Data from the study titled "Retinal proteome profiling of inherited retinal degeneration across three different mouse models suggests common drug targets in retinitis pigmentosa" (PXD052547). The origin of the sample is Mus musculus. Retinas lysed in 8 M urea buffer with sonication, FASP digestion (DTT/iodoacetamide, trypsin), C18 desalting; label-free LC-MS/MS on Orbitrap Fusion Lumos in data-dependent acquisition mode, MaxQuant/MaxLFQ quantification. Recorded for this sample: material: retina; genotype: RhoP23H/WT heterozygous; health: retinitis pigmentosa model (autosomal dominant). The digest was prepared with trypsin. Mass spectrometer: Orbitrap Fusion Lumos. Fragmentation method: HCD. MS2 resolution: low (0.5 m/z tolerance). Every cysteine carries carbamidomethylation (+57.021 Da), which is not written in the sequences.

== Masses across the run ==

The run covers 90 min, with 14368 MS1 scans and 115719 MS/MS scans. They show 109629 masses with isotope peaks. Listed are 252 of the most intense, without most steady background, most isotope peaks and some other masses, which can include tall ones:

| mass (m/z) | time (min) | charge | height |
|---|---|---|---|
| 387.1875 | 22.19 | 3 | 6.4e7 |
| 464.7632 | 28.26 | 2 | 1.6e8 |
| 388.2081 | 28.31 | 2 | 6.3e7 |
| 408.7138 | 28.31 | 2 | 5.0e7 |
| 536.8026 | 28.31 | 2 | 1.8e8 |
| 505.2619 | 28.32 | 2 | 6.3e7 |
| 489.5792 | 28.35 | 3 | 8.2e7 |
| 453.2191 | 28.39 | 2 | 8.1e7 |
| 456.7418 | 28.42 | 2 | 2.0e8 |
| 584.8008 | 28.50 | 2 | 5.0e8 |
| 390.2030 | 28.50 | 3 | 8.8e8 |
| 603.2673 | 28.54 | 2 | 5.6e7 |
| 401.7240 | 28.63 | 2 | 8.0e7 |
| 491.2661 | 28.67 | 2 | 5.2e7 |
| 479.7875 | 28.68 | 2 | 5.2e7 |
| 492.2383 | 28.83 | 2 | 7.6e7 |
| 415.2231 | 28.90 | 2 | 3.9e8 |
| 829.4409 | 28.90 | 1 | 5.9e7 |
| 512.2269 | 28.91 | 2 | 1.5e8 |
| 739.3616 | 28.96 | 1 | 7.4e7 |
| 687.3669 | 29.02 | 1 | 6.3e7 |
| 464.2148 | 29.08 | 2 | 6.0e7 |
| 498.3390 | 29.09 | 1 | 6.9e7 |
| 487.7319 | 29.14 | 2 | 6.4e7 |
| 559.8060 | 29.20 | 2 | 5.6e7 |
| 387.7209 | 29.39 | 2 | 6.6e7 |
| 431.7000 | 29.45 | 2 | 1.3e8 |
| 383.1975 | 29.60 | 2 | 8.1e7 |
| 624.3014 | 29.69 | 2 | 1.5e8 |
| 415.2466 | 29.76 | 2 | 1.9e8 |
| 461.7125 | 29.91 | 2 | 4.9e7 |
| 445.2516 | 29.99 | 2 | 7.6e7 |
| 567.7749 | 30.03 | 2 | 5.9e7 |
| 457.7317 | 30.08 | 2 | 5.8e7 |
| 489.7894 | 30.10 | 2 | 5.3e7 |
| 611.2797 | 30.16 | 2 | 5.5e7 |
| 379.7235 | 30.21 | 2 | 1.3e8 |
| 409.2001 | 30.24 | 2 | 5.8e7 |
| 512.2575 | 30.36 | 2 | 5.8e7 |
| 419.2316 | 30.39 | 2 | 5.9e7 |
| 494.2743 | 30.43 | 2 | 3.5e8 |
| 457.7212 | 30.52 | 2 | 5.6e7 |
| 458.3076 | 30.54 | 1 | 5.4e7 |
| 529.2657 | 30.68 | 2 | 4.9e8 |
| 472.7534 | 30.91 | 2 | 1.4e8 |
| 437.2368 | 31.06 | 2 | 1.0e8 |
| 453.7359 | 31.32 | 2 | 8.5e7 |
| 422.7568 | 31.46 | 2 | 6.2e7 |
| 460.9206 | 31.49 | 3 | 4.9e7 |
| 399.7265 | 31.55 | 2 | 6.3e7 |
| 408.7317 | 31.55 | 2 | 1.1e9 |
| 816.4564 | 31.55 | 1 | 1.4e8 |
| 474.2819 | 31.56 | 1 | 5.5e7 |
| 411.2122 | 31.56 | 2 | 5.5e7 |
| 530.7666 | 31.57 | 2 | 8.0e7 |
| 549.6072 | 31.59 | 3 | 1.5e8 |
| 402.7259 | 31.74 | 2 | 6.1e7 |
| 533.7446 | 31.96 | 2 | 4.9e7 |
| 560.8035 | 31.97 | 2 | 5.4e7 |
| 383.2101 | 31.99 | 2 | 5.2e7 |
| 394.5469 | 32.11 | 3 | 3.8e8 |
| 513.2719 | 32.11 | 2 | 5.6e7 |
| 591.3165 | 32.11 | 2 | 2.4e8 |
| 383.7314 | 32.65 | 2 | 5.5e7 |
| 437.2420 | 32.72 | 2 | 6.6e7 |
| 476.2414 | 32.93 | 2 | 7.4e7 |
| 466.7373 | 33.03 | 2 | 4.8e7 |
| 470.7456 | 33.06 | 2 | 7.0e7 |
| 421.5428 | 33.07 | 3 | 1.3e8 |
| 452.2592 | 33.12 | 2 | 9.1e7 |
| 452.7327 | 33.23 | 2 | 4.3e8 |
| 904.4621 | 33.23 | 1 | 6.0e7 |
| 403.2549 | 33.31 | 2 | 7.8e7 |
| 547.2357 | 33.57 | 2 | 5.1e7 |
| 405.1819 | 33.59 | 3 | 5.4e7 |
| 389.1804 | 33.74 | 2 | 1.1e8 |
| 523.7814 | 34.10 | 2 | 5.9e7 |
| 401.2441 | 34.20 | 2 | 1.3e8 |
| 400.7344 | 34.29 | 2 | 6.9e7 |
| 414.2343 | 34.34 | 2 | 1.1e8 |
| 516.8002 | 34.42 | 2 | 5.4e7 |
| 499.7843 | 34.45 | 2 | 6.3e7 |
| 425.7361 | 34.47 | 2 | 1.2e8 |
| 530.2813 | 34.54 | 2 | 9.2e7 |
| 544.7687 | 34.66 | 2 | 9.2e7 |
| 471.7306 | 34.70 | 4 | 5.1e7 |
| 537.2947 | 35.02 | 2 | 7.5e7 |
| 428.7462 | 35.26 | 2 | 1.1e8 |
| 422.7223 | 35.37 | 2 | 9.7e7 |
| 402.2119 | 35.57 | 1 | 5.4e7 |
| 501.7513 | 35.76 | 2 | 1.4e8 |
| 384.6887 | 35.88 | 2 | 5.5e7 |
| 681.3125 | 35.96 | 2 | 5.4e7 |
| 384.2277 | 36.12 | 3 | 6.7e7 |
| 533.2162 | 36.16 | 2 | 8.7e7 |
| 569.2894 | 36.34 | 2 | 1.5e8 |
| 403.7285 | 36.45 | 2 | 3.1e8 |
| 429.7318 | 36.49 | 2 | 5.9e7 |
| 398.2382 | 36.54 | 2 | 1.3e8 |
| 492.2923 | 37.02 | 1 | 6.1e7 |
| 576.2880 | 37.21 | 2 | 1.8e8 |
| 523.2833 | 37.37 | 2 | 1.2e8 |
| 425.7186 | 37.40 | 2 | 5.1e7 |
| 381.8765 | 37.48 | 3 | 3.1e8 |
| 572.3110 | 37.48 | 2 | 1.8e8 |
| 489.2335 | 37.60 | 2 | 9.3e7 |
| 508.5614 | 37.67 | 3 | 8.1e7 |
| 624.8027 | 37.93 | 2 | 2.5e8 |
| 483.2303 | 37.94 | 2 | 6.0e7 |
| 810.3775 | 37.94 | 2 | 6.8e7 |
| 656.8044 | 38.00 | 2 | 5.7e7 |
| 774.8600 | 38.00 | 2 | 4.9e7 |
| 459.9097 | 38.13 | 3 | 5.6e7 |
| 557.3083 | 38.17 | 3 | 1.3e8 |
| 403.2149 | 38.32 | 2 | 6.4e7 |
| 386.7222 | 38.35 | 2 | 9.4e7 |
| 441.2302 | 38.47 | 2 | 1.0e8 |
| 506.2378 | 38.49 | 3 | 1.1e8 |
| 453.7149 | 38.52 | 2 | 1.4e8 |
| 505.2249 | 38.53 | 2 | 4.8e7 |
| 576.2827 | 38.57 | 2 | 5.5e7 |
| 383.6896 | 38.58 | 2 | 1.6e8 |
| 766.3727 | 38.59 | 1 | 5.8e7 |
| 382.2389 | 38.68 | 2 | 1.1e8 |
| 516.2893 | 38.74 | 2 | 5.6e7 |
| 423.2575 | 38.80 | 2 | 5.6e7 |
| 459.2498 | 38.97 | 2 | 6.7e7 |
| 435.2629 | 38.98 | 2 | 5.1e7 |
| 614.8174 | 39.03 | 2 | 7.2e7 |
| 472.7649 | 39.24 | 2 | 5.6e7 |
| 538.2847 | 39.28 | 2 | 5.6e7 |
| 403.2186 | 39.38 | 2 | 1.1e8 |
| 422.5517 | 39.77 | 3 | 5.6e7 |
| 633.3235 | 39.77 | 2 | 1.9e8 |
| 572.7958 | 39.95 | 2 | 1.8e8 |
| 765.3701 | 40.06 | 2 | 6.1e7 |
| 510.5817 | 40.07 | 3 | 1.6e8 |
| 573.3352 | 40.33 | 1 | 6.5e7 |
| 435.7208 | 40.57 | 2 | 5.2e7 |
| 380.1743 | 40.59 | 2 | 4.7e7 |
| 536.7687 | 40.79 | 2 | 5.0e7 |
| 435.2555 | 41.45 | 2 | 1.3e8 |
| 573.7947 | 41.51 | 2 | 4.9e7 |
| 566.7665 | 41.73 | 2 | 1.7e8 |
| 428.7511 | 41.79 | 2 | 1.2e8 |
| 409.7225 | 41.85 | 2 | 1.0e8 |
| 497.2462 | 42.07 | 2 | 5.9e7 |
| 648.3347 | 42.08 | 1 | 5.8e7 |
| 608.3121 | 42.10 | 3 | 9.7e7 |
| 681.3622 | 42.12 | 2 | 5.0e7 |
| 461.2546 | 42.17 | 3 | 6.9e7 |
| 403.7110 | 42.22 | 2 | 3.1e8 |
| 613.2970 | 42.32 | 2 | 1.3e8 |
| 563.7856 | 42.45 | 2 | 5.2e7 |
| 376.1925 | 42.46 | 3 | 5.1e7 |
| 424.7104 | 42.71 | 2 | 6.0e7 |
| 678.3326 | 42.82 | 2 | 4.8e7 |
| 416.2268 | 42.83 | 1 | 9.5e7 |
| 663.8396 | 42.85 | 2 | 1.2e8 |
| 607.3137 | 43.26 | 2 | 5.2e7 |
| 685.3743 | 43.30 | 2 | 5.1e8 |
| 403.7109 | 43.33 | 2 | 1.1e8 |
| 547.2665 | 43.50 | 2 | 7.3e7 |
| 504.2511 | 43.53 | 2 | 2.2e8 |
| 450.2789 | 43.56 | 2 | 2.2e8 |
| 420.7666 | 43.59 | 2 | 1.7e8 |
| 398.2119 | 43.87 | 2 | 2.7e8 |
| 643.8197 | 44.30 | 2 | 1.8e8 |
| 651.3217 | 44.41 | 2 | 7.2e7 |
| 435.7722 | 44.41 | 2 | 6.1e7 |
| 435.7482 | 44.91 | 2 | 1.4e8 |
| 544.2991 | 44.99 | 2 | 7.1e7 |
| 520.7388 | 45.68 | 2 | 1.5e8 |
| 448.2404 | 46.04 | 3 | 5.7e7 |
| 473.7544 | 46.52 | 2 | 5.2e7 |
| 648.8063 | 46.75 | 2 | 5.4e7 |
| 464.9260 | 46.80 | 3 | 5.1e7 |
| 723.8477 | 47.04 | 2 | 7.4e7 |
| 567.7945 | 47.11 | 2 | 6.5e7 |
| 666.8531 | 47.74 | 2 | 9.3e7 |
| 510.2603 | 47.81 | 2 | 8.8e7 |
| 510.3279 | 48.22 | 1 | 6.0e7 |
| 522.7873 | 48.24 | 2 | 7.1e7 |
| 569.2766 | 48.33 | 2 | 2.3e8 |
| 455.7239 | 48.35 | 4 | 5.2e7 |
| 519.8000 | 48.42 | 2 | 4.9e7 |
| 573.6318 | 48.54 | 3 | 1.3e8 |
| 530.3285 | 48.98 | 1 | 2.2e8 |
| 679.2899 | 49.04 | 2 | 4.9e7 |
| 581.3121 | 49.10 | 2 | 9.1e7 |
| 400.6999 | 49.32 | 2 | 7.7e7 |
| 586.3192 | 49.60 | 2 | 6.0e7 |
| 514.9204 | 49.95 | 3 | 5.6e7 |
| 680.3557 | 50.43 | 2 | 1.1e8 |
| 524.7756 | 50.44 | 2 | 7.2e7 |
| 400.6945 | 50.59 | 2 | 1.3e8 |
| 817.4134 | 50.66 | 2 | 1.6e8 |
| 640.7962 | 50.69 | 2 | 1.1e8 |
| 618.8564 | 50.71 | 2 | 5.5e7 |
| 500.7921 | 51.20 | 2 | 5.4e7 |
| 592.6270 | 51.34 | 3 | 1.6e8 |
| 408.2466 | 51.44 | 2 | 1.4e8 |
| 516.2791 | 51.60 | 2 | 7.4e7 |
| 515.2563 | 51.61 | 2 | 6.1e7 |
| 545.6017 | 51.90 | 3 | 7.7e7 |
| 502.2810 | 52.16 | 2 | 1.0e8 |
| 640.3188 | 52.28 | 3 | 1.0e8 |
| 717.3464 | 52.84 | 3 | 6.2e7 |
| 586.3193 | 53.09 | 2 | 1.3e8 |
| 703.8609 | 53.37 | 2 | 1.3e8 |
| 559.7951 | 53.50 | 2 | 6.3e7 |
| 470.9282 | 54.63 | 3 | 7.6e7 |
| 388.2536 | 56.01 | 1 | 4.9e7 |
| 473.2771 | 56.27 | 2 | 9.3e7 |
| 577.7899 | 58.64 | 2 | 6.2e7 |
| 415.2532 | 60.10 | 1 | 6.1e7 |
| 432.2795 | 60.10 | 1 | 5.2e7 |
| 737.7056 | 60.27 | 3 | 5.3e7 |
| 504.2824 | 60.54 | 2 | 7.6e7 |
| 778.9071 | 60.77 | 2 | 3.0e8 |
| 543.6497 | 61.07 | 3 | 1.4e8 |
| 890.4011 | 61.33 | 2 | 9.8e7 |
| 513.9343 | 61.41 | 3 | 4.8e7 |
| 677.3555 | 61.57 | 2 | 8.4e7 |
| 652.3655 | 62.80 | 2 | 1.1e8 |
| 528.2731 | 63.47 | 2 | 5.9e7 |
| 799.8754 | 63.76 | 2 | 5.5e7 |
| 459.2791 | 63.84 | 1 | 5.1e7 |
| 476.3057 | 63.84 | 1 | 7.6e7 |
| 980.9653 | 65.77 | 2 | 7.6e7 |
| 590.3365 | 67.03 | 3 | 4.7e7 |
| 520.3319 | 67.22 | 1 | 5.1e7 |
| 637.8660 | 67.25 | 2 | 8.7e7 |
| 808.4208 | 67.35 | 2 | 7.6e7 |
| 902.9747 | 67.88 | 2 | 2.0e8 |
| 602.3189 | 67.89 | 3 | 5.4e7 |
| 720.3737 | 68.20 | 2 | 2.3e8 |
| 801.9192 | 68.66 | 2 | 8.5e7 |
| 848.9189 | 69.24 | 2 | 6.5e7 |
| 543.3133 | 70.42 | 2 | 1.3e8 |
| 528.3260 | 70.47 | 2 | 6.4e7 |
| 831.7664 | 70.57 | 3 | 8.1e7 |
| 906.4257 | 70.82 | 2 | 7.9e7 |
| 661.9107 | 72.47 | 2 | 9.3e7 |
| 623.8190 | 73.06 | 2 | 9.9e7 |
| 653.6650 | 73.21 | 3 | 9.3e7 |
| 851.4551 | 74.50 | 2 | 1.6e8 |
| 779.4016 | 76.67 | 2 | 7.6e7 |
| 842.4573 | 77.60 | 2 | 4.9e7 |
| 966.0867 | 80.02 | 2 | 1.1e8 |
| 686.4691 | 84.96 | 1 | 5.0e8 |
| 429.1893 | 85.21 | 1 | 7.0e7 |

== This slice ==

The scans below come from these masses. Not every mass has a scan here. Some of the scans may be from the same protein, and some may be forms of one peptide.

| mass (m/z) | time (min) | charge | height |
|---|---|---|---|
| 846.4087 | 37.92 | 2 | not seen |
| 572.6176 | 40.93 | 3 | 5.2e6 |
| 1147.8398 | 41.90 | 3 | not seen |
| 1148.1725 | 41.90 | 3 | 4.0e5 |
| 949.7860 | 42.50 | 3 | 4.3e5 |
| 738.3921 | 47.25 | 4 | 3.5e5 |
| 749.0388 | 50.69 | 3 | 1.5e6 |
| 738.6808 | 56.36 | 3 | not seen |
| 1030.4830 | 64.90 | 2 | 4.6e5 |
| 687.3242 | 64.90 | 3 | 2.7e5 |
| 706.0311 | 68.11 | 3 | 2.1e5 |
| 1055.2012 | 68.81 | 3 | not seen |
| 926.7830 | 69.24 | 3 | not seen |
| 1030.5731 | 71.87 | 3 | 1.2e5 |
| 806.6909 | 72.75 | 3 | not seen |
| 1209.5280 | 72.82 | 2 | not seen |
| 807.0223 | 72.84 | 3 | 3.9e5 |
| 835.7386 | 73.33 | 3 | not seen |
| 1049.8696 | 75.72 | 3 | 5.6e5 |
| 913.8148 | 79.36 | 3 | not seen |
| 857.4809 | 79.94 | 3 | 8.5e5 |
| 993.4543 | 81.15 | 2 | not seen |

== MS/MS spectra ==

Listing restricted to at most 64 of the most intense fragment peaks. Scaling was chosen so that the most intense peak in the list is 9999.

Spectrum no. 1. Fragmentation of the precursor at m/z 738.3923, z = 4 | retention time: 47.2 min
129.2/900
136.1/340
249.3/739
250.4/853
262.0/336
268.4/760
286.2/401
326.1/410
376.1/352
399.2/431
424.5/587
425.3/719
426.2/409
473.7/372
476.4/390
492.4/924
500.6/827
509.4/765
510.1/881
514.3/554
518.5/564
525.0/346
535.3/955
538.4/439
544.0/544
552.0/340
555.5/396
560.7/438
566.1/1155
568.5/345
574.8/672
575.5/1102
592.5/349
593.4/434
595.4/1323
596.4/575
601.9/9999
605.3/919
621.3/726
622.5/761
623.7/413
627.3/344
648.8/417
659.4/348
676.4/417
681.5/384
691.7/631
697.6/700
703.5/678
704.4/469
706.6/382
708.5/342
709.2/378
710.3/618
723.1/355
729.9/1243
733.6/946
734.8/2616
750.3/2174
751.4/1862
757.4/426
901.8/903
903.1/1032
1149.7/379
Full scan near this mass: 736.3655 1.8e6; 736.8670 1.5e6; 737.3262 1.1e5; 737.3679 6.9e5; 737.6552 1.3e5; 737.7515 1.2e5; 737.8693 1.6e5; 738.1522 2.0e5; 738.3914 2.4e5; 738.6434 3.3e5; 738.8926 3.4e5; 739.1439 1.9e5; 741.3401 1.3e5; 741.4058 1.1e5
Peptide call: KPGAAPVEPSTLPPVSQSLHTPHSPYQK (prob. 0.90)
Protein: Isoform 2 of C-terminal-binding protein 2 (Ctbp2, P56546-2)
Assigned peaks:
  601.9 y16^3
  734.8 y20^3
  750.3 b8
  535.3 y4
  605.3 y5-17
  901.8 y16^2
  129.2 y1-18
  622.5 y5
  621.3 b7
  425.3 b5
  136.1 immonium Y

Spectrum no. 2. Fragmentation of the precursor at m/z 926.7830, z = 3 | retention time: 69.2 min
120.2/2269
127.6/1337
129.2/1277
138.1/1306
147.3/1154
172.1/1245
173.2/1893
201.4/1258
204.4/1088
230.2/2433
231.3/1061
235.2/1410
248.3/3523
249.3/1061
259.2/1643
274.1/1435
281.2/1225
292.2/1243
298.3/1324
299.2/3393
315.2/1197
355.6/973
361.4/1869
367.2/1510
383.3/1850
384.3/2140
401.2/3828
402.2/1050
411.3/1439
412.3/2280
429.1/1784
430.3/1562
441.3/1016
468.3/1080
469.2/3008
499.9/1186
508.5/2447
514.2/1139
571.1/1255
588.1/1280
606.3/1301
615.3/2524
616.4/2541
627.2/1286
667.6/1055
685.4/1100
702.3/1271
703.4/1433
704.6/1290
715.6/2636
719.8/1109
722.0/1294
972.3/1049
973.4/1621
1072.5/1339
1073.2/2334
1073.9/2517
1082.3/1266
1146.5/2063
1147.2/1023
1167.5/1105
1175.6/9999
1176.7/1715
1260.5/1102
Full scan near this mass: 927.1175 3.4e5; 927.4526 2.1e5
Peptide call: GNSGLGFSIAGGTDN(deam)PHIGDDSSIFITK (prob. 0.45); GNSGLGFSIAGGTDNPHIGDDSSIFITK isolated at M+1 (prob. 0.35)
A deamidated peptide is hard to tell from a heavier isotope of the unmodified one.
Protein: Disks large homolog 1 (Dlg1, Q811D0), if the peptide is right
Assigned peaks for the leading candidate:
  1175.6 y23^2
  248.3 y2
  299.2 b4-17
  616.4 b7-17
  1073.9 y21^2
  508.5 y4
  230.2 y2-18
  412.3 b5-17
  120.2 immonium F
  361.4 y3
  259.2 b3
  411.3 b5-18
  703.4 b8-17
  129.2 y1-18
  172.1 b2
  147.3 y1
  468.3 b6-18
  1147.2 y22^2

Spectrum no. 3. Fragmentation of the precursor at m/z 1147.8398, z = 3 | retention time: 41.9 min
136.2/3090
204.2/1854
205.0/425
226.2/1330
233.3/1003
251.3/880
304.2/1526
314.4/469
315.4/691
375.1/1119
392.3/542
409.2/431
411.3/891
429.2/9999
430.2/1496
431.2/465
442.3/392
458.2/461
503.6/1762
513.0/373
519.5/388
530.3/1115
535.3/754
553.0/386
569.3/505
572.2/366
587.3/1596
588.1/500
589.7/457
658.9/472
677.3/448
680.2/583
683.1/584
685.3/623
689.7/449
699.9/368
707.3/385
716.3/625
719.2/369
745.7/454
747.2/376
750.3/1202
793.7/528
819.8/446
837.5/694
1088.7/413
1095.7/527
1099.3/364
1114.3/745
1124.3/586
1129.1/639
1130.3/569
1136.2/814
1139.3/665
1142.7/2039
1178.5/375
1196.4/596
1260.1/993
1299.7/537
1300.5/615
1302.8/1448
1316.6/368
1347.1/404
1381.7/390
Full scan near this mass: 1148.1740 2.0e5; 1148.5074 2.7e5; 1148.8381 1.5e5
Peptide call: ASYSSGYQSHQGQQQPYNQSQYSSYGTPQGK (prob. 0.99)
Protein: Interleukin enhancer-binding factor 3 (Ilf3, Q9Z1X4)
Assigned peaks:
  429.2 y4
  136.2 immonium Y
  204.2 y2
  587.3 y6
  304.2 b3-18
  430.2 y4 M+1
  1302.8 y12 or b23^2
  750.3 y7
  530.3 y5
  411.3 y4-18
  837.5 y8
  716.3 b7
  1196.4 b11
  1299.7 y23^2
  569.3 y6-18
  588.1 y6 M+1
  409.2 b4
  1381.7 b13

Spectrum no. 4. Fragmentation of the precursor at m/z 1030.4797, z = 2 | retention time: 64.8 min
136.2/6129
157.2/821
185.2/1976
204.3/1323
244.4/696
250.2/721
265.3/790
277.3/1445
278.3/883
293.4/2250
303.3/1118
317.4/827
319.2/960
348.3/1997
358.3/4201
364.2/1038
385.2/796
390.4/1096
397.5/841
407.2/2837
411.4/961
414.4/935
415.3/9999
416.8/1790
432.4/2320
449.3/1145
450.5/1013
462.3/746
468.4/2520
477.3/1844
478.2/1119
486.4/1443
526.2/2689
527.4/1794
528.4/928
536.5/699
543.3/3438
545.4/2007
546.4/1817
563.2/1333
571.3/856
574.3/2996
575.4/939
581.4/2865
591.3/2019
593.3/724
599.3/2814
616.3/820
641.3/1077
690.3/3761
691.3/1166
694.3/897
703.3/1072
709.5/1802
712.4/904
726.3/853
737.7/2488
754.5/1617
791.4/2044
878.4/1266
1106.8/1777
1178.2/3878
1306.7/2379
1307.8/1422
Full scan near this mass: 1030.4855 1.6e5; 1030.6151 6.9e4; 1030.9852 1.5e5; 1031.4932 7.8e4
Peptide call: LAYENYEADLSTFQGPGGK (prob. 0.99)
Protein: Isoform 2 of C-terminal-binding protein 2 (Ctbp2, P56546-2)
Assigned peaks:
  415.3 y5
  136.2 immonium Y
  358.3 y4
  690.3 y7
  543.3 y6
  574.3 b5-17
  526.2 y6-17
  1306.7 y13
  791.4 y8
  591.3 b5
  348.3 b3
  185.2 b2
  477.3 b4
  754.5 b6
  1307.8 y13 M+1
  563.2 a5
  878.4 y9
  691.3 y7 M+1
  449.3 a4
  575.4 b5-17 M+1
  726.3 a6 or y14-18^2
  157.2 a2

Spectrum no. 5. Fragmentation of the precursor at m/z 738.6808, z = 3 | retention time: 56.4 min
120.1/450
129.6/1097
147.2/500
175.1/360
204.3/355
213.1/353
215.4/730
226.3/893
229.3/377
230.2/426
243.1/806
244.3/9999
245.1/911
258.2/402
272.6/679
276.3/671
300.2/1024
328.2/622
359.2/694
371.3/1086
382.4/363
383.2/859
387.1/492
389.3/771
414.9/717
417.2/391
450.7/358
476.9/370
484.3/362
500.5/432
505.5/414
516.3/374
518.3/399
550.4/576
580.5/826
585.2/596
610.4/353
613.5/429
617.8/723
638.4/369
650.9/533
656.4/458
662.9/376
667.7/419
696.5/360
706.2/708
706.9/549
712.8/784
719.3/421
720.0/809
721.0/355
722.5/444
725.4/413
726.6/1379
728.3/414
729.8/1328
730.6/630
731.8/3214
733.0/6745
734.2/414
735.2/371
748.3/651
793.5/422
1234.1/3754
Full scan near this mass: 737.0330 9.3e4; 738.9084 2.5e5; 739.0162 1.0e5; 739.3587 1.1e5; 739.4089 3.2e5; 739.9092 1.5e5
Peptide call: QESMPFAVVGSDKEYQ(deam)VNGK (prob. 0.20); QESMPFAVVGSDKEYQVN(deam)GK (prob. 0.05)
The doubt is over which residue is modified.
Protein: Neuronal-specific septin-3 (Septin3, Q9Z1S5), if the peptide is right
Assigned peaks for the leading candidate:
  733.0 precursor-18^3
  129.6 b2^2
  300.2 y3-18
  580.5 y16^3
  720.0 b6
  328.2 b3-17
  147.2 y1
  120.1 immonium F
  613.5 y11^2
  230.2 a2
  258.2 b2
  417.2 y4
  662.9 y12^2
  204.3 y2
  721.0 b6 M+1

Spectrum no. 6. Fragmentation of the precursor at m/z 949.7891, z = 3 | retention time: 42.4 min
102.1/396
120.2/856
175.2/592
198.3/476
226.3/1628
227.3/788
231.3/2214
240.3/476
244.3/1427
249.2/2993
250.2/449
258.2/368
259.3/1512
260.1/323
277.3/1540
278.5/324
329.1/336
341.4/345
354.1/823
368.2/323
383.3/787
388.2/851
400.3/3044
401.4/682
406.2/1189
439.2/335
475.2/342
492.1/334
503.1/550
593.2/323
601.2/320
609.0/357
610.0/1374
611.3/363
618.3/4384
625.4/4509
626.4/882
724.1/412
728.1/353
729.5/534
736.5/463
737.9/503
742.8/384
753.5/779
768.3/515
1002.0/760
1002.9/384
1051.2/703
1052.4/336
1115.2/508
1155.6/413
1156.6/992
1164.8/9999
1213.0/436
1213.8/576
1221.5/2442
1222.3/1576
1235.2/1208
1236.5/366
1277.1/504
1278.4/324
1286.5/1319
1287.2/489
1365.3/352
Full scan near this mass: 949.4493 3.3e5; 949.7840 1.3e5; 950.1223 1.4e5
Peptide call: EFENPEVPREEQQPQQ(deam)QQPQPQR (prob. 0.30); EFENPEVPREEQQPQQQ(deam)QPQPQR (prob. 0.30); EFENPEVPREEQQPQ(deam)QQQPQPQR (prob. 0.25)
The doubt is over which residue is modified.
Protein: Double-strand-break repair protein rad21 homolog (Rad21, Q61550), if the peptide is right
Assigned peaks for the leading candidate:
  1164.8 y19^2
  625.4 y5
  618.3 y10^2
  400.3 y3
  249.2 a2
  1221.5 y20^2
  277.3 b2
  259.3 b2-18
  1286.5 y21^2
  406.2 b3
  626.4 y5 M+1
  120.2 immonium F
  388.2 b3-18
  383.3 y3-17
  753.5 y6
  401.4 y3 M+1
  175.2 y1
  1277.1 y21-18^2
  736.5 y6-17
  102.1 a1
  742.8 b12^2

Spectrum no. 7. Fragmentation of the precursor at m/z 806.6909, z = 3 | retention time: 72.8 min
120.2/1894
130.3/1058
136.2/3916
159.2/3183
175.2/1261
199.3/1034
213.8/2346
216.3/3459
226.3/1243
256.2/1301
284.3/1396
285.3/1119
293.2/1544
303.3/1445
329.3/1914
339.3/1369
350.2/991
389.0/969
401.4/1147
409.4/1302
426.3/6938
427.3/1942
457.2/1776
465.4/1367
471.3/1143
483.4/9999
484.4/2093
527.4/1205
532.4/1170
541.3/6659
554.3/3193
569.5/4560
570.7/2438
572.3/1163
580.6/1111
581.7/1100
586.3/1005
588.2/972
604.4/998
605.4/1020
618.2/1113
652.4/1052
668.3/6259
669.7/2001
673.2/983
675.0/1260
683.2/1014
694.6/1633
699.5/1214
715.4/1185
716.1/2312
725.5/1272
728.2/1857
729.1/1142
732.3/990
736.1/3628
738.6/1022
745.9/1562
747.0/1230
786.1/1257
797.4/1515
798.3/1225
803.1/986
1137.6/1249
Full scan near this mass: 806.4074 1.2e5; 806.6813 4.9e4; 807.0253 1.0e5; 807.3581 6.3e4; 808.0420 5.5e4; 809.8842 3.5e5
Peptide call: SQSWDAAGWYEGPWENAGPPGR (prob. 0.99)
Protein: Isoform 2 of C-terminal-binding protein 2 (Ctbp2, P56546-2) (or a close relative)
Assigned peaks:
  483.4 y5
  426.3 y4
  668.3 y7
  569.5 y11^2
  136.2 immonium Y
  216.3 b2
  554.3 y6
  159.2 immonium W
  213.8 y4^2
  484.4 y5 M+1
  669.7 b12^2
  427.3 y4 M+1
  329.3 y3
  797.4 y8
  175.2 y1
  1137.6 y11
  715.4 y13^2
  471.3 b4-18
  586.3 b5-18
  604.4 b5

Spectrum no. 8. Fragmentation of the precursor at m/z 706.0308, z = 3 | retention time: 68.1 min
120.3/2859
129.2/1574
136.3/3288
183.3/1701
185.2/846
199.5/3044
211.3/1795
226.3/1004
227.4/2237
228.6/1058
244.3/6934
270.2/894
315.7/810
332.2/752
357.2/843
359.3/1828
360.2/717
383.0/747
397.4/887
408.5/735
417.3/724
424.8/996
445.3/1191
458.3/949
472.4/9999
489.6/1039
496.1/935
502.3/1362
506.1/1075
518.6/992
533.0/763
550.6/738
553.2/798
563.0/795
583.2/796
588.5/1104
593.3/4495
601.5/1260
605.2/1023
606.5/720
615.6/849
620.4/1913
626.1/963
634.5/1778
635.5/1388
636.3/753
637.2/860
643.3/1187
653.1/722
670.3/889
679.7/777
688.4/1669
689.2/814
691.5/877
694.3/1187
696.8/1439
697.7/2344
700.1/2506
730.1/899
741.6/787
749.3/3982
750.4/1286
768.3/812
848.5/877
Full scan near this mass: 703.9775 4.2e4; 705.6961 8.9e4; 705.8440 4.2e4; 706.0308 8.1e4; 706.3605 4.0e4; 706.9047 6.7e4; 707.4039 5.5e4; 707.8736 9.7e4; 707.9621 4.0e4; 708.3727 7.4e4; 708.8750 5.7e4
Peptide call: DKITGQSLGYGFVNYIDPK isolated at M+1 (prob. 0.90)
Protein: ELAV-like protein 4 (Elavl4, Q61701) (or a close relative)
Assigned peaks:
  472.4 y4
  244.3 y2 or b2
  749.3 y6
  136.3 immonium Y
  120.3 immonium F
  700.1 precursor-18^3
  359.3 y3
  634.5 b12^2
  129.2 y1-18
  750.4 y6 M+1
  643.3 b6
  458.3 b4
  848.5 y7
  637.2 y11^2
  357.2 b3

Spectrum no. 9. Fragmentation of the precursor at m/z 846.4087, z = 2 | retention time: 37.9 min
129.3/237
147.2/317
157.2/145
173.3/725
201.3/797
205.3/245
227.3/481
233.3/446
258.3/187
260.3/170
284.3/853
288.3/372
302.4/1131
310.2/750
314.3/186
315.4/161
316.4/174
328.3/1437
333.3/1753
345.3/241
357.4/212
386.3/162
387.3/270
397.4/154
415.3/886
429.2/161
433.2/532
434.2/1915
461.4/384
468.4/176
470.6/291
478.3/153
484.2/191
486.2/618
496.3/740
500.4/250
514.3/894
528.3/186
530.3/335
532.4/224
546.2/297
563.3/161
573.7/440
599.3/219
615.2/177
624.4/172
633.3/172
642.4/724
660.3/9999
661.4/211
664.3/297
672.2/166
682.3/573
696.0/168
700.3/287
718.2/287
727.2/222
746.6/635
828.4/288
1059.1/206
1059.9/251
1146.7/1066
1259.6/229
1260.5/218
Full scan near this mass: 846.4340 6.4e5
Peptide call: TVTMISPEDEQKGEK (prob. 0.99)
Protein: Uncharacterized protein KIAA0513 (Kiaa0513, Q8R0A7)
Assigned peaks:
  333.3 y3
  302.4 b3
  1146.7 y10
  415.3 b4-18
  284.3 b3-18
  201.3 b2
  173.3 a2
  746.6 y13^2
  433.2 b4
  461.4 y4
  530.3 y9^2
  147.2 y1
  546.2 b5
  129.3 y1-18
  1259.6 y11
  1260.5 y11 M+1

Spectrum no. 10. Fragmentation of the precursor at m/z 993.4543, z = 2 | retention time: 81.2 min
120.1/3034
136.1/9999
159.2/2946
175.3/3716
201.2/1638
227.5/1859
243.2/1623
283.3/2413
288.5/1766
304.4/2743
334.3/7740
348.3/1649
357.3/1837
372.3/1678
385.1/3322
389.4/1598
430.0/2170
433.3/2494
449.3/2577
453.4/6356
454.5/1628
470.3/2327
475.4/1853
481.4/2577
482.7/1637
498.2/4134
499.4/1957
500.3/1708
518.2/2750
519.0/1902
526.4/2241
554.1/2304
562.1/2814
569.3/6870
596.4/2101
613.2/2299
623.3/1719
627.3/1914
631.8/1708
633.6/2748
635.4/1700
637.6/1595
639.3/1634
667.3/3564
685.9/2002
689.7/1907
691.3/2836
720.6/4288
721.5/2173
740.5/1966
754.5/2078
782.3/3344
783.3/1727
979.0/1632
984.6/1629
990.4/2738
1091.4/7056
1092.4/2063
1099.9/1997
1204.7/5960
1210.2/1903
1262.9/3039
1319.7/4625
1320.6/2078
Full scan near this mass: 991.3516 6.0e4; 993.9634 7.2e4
Peptide call: LGYFWDLTGIEEEEER (prob. 0.99)
Protein: Anoctamin-2 (Ano2, Q8CFW1)
Assigned peaks:
  136.1 immonium Y
  334.3 b3
  1091.4 y9
  453.4 a4
  1204.7 y10
  1319.7 y11
  175.3 y1
  667.3 b5
  782.3 b6
  120.1 immonium F
  159.2 immonium W
  691.3 y5
  562.1 y4
  304.4 y2
  990.4 y8
  481.4 b4
  433.3 y3
  754.5 a6
  1320.6 y11 M+1
  1092.4 y9 M+1
  783.3 b6 M+1
  639.3 a5
  984.6 precursor-18^2

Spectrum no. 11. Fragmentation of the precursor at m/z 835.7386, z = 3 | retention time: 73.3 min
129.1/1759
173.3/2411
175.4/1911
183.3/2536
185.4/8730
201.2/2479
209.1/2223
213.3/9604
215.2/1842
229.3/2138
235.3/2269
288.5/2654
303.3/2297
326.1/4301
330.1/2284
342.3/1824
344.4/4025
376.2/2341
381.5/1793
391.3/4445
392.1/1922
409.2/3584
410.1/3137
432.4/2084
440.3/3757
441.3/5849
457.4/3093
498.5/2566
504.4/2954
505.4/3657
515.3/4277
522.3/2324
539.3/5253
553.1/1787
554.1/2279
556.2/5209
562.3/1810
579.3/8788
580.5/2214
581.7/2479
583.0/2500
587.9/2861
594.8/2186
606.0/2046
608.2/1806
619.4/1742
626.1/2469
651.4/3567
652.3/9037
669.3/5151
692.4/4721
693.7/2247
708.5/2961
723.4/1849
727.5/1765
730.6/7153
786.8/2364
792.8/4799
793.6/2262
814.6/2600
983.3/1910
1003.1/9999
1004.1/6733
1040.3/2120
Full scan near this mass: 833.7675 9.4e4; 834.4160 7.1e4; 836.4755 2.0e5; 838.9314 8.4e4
Peptide call: EPVTLDFLDAELEDENKEEIR isolated at M+1 (prob. 0.20); EPVTLDFLDAELEDEN(deam)KEEIR (prob. 0.15)
A deamidated peptide is hard to tell from a heavier isotope of the unmodified one.
Protein: Voltage-dependent calcium channel subunit alpha-2/delta-2 (Cacna2d2, Q6PHS9), if the peptide is right
Assigned peaks for the leading candidate:
  326.1 b3
  409.2 b4-18
  522.3 b5-18
  209.1 b2-18 or y3^2
  983.3 y16^2

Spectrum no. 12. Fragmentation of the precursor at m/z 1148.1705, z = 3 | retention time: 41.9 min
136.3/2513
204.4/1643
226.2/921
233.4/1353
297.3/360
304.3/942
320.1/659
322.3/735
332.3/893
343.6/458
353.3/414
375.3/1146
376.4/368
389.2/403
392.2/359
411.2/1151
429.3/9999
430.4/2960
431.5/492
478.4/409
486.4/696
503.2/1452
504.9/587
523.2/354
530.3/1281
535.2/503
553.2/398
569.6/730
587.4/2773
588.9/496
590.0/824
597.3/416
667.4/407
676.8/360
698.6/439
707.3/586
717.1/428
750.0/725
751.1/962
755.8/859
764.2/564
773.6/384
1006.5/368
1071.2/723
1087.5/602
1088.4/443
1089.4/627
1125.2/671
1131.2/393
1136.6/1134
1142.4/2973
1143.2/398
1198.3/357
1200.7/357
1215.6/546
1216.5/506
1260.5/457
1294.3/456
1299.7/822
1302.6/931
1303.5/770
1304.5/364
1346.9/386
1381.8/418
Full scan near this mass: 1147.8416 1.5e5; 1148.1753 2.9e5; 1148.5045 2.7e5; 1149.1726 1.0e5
Peptide call: ASYSSGYQSHQGQQQPYNQSQYSSYGTPQGK isolated at M+1 (prob. 0.45); ASYSSGYQSHQGQQ(deam)QPYNQSQYSSYGTPQGK (prob. 0.10); ASYSSGYQSHQGQQQPYNQ(deam)SQYSSYGTPQGK (prob. 0.05); ASYSSGYQSHQGQQQPYN(deam)QSQYSSYGTPQGK (prob. 0.05)
Protein: Interleukin enhancer-binding factor 3 (Ilf3, Q9Z1X4), if the peptide is right
Assigned peaks for the leading candidate:
  429.3 y4
  430.4 y4 M+1
  587.4 y6
  136.3 immonium Y
  204.4 y2
  530.3 y5
  411.2 y4-18
  304.3 b3-18
  1302.6 y12
  332.3 y3
  755.8 b14^2
  590.0 b11-18^2
  1299.7 y23^2
  1303.5 y12 M+1
  322.3 b3
  1087.5 y10
  1215.6 y11
  1216.5 y11 M+1
  1088.4 y10 M+1
  1381.8 b13
  553.2 b6
  1346.9 b24^2

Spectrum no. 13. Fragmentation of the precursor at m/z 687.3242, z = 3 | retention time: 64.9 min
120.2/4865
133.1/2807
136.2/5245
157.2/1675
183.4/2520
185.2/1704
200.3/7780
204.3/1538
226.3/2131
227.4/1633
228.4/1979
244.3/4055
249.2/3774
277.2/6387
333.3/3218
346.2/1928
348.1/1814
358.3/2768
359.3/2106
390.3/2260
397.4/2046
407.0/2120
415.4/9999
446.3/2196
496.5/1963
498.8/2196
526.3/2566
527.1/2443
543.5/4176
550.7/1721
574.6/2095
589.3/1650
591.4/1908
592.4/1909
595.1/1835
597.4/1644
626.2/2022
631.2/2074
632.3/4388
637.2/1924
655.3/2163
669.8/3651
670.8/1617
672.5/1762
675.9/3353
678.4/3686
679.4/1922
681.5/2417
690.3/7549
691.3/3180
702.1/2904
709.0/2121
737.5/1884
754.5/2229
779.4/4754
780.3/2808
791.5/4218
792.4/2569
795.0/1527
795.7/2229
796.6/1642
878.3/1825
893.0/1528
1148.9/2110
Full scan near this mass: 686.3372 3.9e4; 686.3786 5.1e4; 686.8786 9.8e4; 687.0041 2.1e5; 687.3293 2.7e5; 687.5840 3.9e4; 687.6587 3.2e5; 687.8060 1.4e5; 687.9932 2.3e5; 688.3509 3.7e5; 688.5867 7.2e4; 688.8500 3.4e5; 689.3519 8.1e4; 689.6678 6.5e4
Same neutral mass as scan 4, at another charge and at about the same time. The peaks in common include that scan's b3, b5, b6, y4, y5, y6, y7 and y8.
Peptide call: LAYENYEADLSTFQGPGGK (prob. 0.99)
Protein: Isoform 2 of C-terminal-binding protein 2 (Ctbp2, P56546-2)
Assigned peaks:
  415.4 y5
  690.3 y7
  136.2 immonium Y
  120.2 immonium F
  791.5 y8
  543.5 y6
  691.3 y7 M+1
  358.3 y4
  526.3 y6-17 or b9-18^2
  681.5 precursor-18^3
  754.5 b6
  496.5 y10^2
  591.4 b5
  348.1 b3
  185.2 b2
  157.2 a2
  589.3 y12^2
  204.3 y2

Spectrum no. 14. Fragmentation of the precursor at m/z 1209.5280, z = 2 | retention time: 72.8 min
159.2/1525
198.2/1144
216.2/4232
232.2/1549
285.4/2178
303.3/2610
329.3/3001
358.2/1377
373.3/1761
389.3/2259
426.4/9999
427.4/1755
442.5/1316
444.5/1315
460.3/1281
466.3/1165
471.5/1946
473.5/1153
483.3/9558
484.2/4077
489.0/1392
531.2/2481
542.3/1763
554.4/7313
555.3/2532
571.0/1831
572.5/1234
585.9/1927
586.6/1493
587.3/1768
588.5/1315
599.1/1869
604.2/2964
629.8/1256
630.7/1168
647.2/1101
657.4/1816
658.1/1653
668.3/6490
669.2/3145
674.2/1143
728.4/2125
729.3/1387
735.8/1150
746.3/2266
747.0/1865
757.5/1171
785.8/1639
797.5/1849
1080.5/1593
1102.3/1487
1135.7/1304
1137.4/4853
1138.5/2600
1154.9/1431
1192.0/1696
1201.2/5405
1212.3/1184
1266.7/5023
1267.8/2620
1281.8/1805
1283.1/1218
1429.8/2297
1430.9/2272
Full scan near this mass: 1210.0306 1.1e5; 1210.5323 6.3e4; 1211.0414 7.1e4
The same neutral mass as scan 7, at another charge and at about the same time. Shared peaks include scan 7's b5, y3, y4, y5, y6, y7, y8 and y11.
Peptide call: SQSWDAAGWYEGPWENAGPPGR (prob. 0.99)
Protein: Isoform 2 of C-terminal-binding protein 2 (Ctbp2, P56546-2) (or a close relative)
Assigned peaks:
  426.4 y4
  483.3 y5
  554.4 y6
  668.3 y7
  1266.7 y12
  1137.4 y11
  216.2 b2
  484.2 y5 M+1
  669.2 y7 M+1
  329.3 y3
  604.2 b5
  1267.8 y12 M+1
  303.3 b3
  1138.5 y11 M+1
  555.3 y6 M+1
  1429.8 y13
  1430.9 y13 M+1
  746.3 b7
  728.4 b7-18
  471.5 b4-18
  797.5 y8
  657.4 b6-18
  1281.8 b11
  587.3 b5-17
  427.4 y4 M+1
  658.1 b6-17
  1080.5 y10
  232.2 y2
  159.2 immonium W
  1102.3 y20^2
  466.3 y5-17
  198.2 b2-18
  647.2 a6

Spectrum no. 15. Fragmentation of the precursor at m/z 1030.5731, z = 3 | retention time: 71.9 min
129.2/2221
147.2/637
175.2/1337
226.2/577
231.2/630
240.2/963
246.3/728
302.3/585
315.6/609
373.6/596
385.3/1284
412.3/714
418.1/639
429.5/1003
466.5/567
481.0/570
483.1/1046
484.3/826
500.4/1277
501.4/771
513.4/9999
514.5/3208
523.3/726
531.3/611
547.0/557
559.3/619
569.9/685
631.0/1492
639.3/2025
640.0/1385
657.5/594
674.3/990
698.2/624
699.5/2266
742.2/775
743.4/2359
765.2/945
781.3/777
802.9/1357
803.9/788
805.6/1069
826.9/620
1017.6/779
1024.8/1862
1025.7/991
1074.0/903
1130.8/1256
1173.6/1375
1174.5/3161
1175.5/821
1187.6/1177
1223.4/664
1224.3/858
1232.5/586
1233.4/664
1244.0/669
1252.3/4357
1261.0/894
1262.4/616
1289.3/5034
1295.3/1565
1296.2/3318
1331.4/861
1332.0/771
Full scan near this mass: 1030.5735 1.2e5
Peptide call: KEGNASGVSLLEALDTILPPTRPTDKPLR isolated at M+1 (prob. 0.85)
Protein: Elongation factor 1-alpha 2 (Eef1a2, P62631)
Assigned peaks:
  513.4 y4
  514.5 y4 M+1
  743.4 b8
  1295.3 y24^2
  1173.6 y21^2
  802.9 y14^2
  175.2 y1
  385.3 y3
  500.4 b5
  240.2 b2-18
  1074.0 y19^2
  412.3 b4-17
  1223.4 y22^2
  559.3 a6

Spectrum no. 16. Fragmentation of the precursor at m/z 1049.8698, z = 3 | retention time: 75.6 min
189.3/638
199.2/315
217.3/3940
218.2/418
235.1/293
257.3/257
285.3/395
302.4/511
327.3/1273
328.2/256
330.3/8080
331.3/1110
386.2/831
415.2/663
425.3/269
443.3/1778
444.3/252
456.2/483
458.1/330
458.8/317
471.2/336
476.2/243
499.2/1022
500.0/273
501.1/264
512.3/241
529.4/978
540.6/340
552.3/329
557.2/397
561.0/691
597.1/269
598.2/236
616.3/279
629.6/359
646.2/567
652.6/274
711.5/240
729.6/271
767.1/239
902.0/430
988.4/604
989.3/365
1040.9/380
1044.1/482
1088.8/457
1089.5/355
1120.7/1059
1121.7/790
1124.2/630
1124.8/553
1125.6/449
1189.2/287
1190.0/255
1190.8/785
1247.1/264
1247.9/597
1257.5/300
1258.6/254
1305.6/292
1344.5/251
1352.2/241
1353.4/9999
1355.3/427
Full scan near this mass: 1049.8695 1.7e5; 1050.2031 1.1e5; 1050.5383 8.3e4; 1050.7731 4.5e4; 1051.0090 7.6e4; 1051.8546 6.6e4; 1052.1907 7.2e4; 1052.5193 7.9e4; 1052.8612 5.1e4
Peptide call: SELLPNDMASLGTTALQFHPAGPLQTPSPR isolated at M+1 (prob. 0.45); SELLPN(deam)DMASLGTTALQFHPAGPLQTPSPR (prob. 0.35)
A deamidated peptide is hard to tell from a heavier isotope of the unmodified one.
Protein: Isoform 2 of C-terminal-binding protein 2 (Ctbp2, P56546-2), if the peptide is right
Assigned peaks for the leading candidate:
  330.3 b3
  217.3 b2
  443.3 b4
  1120.7 y11
  1121.7 y11 M+1
  1124.2 y22^2
  1088.8 y21^2
  199.2 b2-18
  425.3 b4-18
  444.3 b4 M+1

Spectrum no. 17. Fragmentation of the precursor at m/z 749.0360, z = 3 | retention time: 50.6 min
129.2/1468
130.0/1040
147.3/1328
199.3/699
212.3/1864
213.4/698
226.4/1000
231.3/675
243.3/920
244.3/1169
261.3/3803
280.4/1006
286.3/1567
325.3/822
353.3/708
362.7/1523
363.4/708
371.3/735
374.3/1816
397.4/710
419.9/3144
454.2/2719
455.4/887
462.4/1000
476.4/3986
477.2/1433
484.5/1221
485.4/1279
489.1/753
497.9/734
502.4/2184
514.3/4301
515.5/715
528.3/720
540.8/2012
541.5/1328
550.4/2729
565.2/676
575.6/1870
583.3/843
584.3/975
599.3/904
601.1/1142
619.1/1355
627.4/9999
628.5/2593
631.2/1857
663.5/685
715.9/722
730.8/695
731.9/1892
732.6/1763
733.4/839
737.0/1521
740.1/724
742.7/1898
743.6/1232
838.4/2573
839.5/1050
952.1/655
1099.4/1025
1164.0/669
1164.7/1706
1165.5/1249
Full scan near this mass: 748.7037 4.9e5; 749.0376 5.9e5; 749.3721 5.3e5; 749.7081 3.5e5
Peptide call: IREDLPNLESSEETEQINK isolated at M+1 (prob. 0.75)
Protein: Vacuolar protein sorting-associated protein 35 (Vps35, Q9EQH3), if the peptide is right
Assigned peaks:
  627.4 b5
  514.3 b4
  476.4 b8^2
  261.3 y2
  419.9 b7^2
  628.5 b5 M+1
  838.4 b7
  502.4 y4
  540.8 b9^2
  631.2 y5
  374.3 y3
  732.6 y6
  1164.7 y10
  362.7 b6^2
  129.2 y1-18
  619.1 b11-18^2
  147.3 y1
  485.4 y4-17
  1165.5 y10 M+1
  839.5 b7 M+1
  584.3 b10^2
  243.3 y2-18
  733.4 y6 M+1
  371.3 a3
  515.5 b4 M+1

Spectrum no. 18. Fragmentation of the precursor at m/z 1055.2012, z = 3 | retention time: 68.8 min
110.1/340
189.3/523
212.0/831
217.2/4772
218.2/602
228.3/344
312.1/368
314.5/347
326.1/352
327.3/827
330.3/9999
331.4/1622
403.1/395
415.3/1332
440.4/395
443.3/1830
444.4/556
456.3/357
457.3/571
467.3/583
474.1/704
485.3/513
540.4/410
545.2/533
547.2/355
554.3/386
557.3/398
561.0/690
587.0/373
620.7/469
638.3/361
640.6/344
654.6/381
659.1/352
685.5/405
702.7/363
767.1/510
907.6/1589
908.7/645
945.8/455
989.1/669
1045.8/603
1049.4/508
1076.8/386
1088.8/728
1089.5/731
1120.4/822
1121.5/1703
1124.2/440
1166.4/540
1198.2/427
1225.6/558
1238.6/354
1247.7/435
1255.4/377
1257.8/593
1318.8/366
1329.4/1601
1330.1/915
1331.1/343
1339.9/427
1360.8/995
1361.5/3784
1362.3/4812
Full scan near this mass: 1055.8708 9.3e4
Peptide call: SELLPNDM(ox)ASLGTTALQFHPAGPLQTPSPR isolated at M+1 (prob. 0.50); SELLPNDM(ox)ASLGTTALQ(deam)FHPAGPLQTPSPR (prob. 0.30)
A deamidated peptide is hard to tell from a heavier isotope of the unmodified one.
Protein: Isoform 2 of C-terminal-binding protein 2 (Ctbp2, P56546-2)
Assigned peaks for the leading candidate:
  330.3 b3
  217.2 b2
  443.3 b4
  907.6 y26^3
  1360.8 y26^2
  1088.8 y21^2
  561.0 y11^2
  1257.8 y12
  444.4 b4 M+1
  767.1 y14^2
  1124.2 y22^2
  685.5 y6
  557.3 y5
  1255.4 y24^2
  456.3 y4
  110.1 immonium H

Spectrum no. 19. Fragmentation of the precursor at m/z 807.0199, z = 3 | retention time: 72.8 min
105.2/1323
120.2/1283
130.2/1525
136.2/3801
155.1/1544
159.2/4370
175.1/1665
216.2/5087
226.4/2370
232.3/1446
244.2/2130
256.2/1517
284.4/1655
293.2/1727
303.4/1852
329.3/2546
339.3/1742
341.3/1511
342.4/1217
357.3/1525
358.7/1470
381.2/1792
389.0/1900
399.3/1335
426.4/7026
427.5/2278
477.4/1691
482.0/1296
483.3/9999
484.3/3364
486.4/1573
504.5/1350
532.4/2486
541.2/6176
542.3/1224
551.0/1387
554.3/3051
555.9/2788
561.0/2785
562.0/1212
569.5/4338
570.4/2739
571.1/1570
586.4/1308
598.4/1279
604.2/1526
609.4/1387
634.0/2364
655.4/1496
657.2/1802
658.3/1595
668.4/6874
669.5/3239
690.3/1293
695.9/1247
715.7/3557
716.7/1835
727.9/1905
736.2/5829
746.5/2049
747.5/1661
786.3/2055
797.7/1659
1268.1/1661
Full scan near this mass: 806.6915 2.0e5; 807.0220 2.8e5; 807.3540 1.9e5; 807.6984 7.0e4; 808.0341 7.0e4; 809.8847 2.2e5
Peptide call: SQSWDAAGWYEGPWENAGPPGR isolated at M+1 (prob. 0.60); SQSWDAAGWYEGPWEN(deam)AGPPGR (prob. 0.10)
A deamidated peptide is hard to tell from a heavier isotope of the unmodified one.
Protein: Isoform 2 of C-terminal-binding protein 2 (Ctbp2, P56546-2) (or a close relative), if the peptide is right
Assigned peaks for the leading candidate:
  483.3 y5
  426.4 y4
  668.4 y7
  541.2 y10^2
  216.2 b2
  159.2 immonium W
  569.5 y11^2
  136.2 immonium Y
  715.7 y13^2
  484.3 y5 M+1
  669.5 y7 M+1
  554.3 y6
  329.3 y3
  634.0 y12^2
  427.5 y4 M+1
  746.5 b7
  303.4 b3
  175.1 y1
  604.2 b5
  232.3 y2
  399.3 y8^2
  586.4 b5-18

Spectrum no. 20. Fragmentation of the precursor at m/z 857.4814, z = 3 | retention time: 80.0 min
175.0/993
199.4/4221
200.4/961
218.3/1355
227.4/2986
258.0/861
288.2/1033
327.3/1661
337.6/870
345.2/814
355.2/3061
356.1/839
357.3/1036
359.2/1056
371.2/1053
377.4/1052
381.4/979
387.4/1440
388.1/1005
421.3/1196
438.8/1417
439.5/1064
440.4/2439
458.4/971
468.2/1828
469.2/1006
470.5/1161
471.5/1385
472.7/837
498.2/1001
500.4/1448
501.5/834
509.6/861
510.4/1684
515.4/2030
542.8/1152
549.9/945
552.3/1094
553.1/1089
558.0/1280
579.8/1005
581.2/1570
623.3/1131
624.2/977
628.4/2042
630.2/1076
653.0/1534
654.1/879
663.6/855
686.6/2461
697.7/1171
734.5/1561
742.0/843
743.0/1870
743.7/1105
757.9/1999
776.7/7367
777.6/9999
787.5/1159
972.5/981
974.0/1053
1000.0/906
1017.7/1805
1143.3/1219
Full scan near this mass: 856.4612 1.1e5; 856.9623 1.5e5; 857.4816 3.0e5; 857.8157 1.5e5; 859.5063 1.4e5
Peptide call: QQLNIHGLLPPCIISQELQVLR isolated at M+1 (prob. 0.75); QQ(deam)LNIHGLLPPCIISQELQVLR (prob. 0.10)
A deamidated peptide is hard to tell from a heavier isotope of the unmodified one.
Protein: NADP-dependent malic enzyme (Me1, P06801)
Assigned peaks for the leading candidate:
  776.7 y13^2
  686.6 b12^2
  515.4 y4
  743.0 b13^2
  1017.7 b9
  734.5 b6
  387.4 y3
  558.0 b10^2
  288.2 y2
  509.6 b9^2

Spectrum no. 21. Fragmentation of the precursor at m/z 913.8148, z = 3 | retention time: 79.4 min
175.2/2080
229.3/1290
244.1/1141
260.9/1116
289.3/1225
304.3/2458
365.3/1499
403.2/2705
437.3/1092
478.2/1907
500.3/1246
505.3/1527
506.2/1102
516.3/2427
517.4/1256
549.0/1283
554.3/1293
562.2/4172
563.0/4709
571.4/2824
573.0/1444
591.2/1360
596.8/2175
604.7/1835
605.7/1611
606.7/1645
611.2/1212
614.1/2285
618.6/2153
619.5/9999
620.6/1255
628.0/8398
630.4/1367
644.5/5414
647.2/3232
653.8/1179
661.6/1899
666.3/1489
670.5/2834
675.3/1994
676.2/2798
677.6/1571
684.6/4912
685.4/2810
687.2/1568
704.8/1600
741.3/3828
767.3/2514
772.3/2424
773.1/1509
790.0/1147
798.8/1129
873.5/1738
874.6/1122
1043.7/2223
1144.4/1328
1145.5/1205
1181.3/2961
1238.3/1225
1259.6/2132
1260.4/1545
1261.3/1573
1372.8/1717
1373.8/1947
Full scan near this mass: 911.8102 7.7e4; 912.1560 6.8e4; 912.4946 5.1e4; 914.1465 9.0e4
Peptide call: QCNNFLLHNLILDTGITQQLVER (prob. 0.99)
Protein: Voltage-dependent calcium channel subunit alpha-2/delta-2 (Cacna2d2, Q6PHS9)
Assigned peaks:
  628.0 b10^2
  644.5 y5
  684.6 b11^2
  741.3 b12^2
  647.2 b5-17
  571.4 b9^2
  403.2 y3 or b3
  304.3 y2
  516.3 y4
  772.3 y6
  1043.7 y9
  1259.6 y11
  175.2 y1
  873.5 y7
  1372.8 y12
  1260.4 y11 M+1
  573.0 y10^2
  630.4 y11^2
  1144.4 y10
  289.3 b2
  1145.5 y10 M+1
  798.8 b13^2
  874.6 y7 M+1
  437.3 y7^2

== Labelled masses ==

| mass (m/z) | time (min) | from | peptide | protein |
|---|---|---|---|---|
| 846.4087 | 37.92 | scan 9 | TVTMISPEDEQKGEK | Kiaa0513 |
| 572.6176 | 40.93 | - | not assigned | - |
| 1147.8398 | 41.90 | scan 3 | ASYSSGYQSHQGQQQPYNQSQYSSYGTPQGK | Ilf3 |
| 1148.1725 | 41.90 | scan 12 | ASYSSGYQSHQGQQQPYNQSQYSSYGTPQGK isolated at M+1 (only a guess) | Ilf3, if the peptide is right |
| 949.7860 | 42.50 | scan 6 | EFENPEVPREEQQPQQ(deam)QQPQPQR (only a guess) | Rad21, if the peptide is right |
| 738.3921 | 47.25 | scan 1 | KPGAAPVEPSTLPPVSQSLHTPHSPYQK | Ctbp2 |
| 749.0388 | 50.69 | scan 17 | IREDLPNLESSEETEQINK isolated at M+1 (uncertain) | Vps35, if the peptide is right |
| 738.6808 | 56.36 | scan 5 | QESMPFAVVGSDKEYQ(deam)VNGK (only a guess) | Septin3, if the peptide is right |
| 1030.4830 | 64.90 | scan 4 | LAYENYEADLSTFQGPGGK | Ctbp2 |
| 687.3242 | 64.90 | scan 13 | LAYENYEADLSTFQGPGGK | Ctbp2 |
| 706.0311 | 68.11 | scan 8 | DKITGQSLGYGFVNYIDPK isolated at M+1 | Elavl4 (or a close relative) |
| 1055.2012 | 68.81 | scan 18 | SELLPNDM(ox)ASLGTTALQFHPAGPLQTPSPR isolated at M+1 (uncertain) | Ctbp2 |
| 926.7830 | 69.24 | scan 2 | GNSGLGFSIAGGTDN(deam)PHIGDDSSIFITK (only a guess) | Dlg1, if the peptide is right |
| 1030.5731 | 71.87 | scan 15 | KEGNASGVSLLEALDTILPPTRPTDKPLR isolated at M+1 | Eef1a2 |
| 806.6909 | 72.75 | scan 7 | SQSWDAAGWYEGPWENAGPPGR | Ctbp2 (or a close relative) |
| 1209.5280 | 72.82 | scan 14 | SQSWDAAGWYEGPWENAGPPGR | Ctbp2 (or a close relative) |
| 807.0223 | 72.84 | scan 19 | SQSWDAAGWYEGPWENAGPPGR isolated at M+1 (uncertain) | Ctbp2 (or a close relative), if the peptide is right |
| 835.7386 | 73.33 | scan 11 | EPVTLDFLDAELEDENKEEIR isolated at M+1 (only a guess) | Cacna2d2, if the peptide is right |
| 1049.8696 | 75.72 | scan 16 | SELLPNDMASLGTTALQFHPAGPLQTPSPR isolated at M+1 (only a guess) | Ctbp2, if the peptide is right |
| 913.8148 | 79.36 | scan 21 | QCNNFLLHNLILDTGITQQLVER | Cacna2d2 |
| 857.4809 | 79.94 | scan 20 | QQLNIHGLLPPCIISQELQVLR isolated at M+1 (uncertain) | Me1 |
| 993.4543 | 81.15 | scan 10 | LGYFWDLTGIEEEEER | Ano2 |

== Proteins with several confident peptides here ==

- Scans 1, 4, 7, 13, 14 and 18: 4 peptides of Isoform 2 of C-terminal-binding protein 2 (Ctbp2, P56546-2). These scans cover residues 13-34, 262-280, 370-399 and 516-543 of its 988 residues. 1 of the peptides could also come from a close relative. Scans 16 and 19 may belong here too.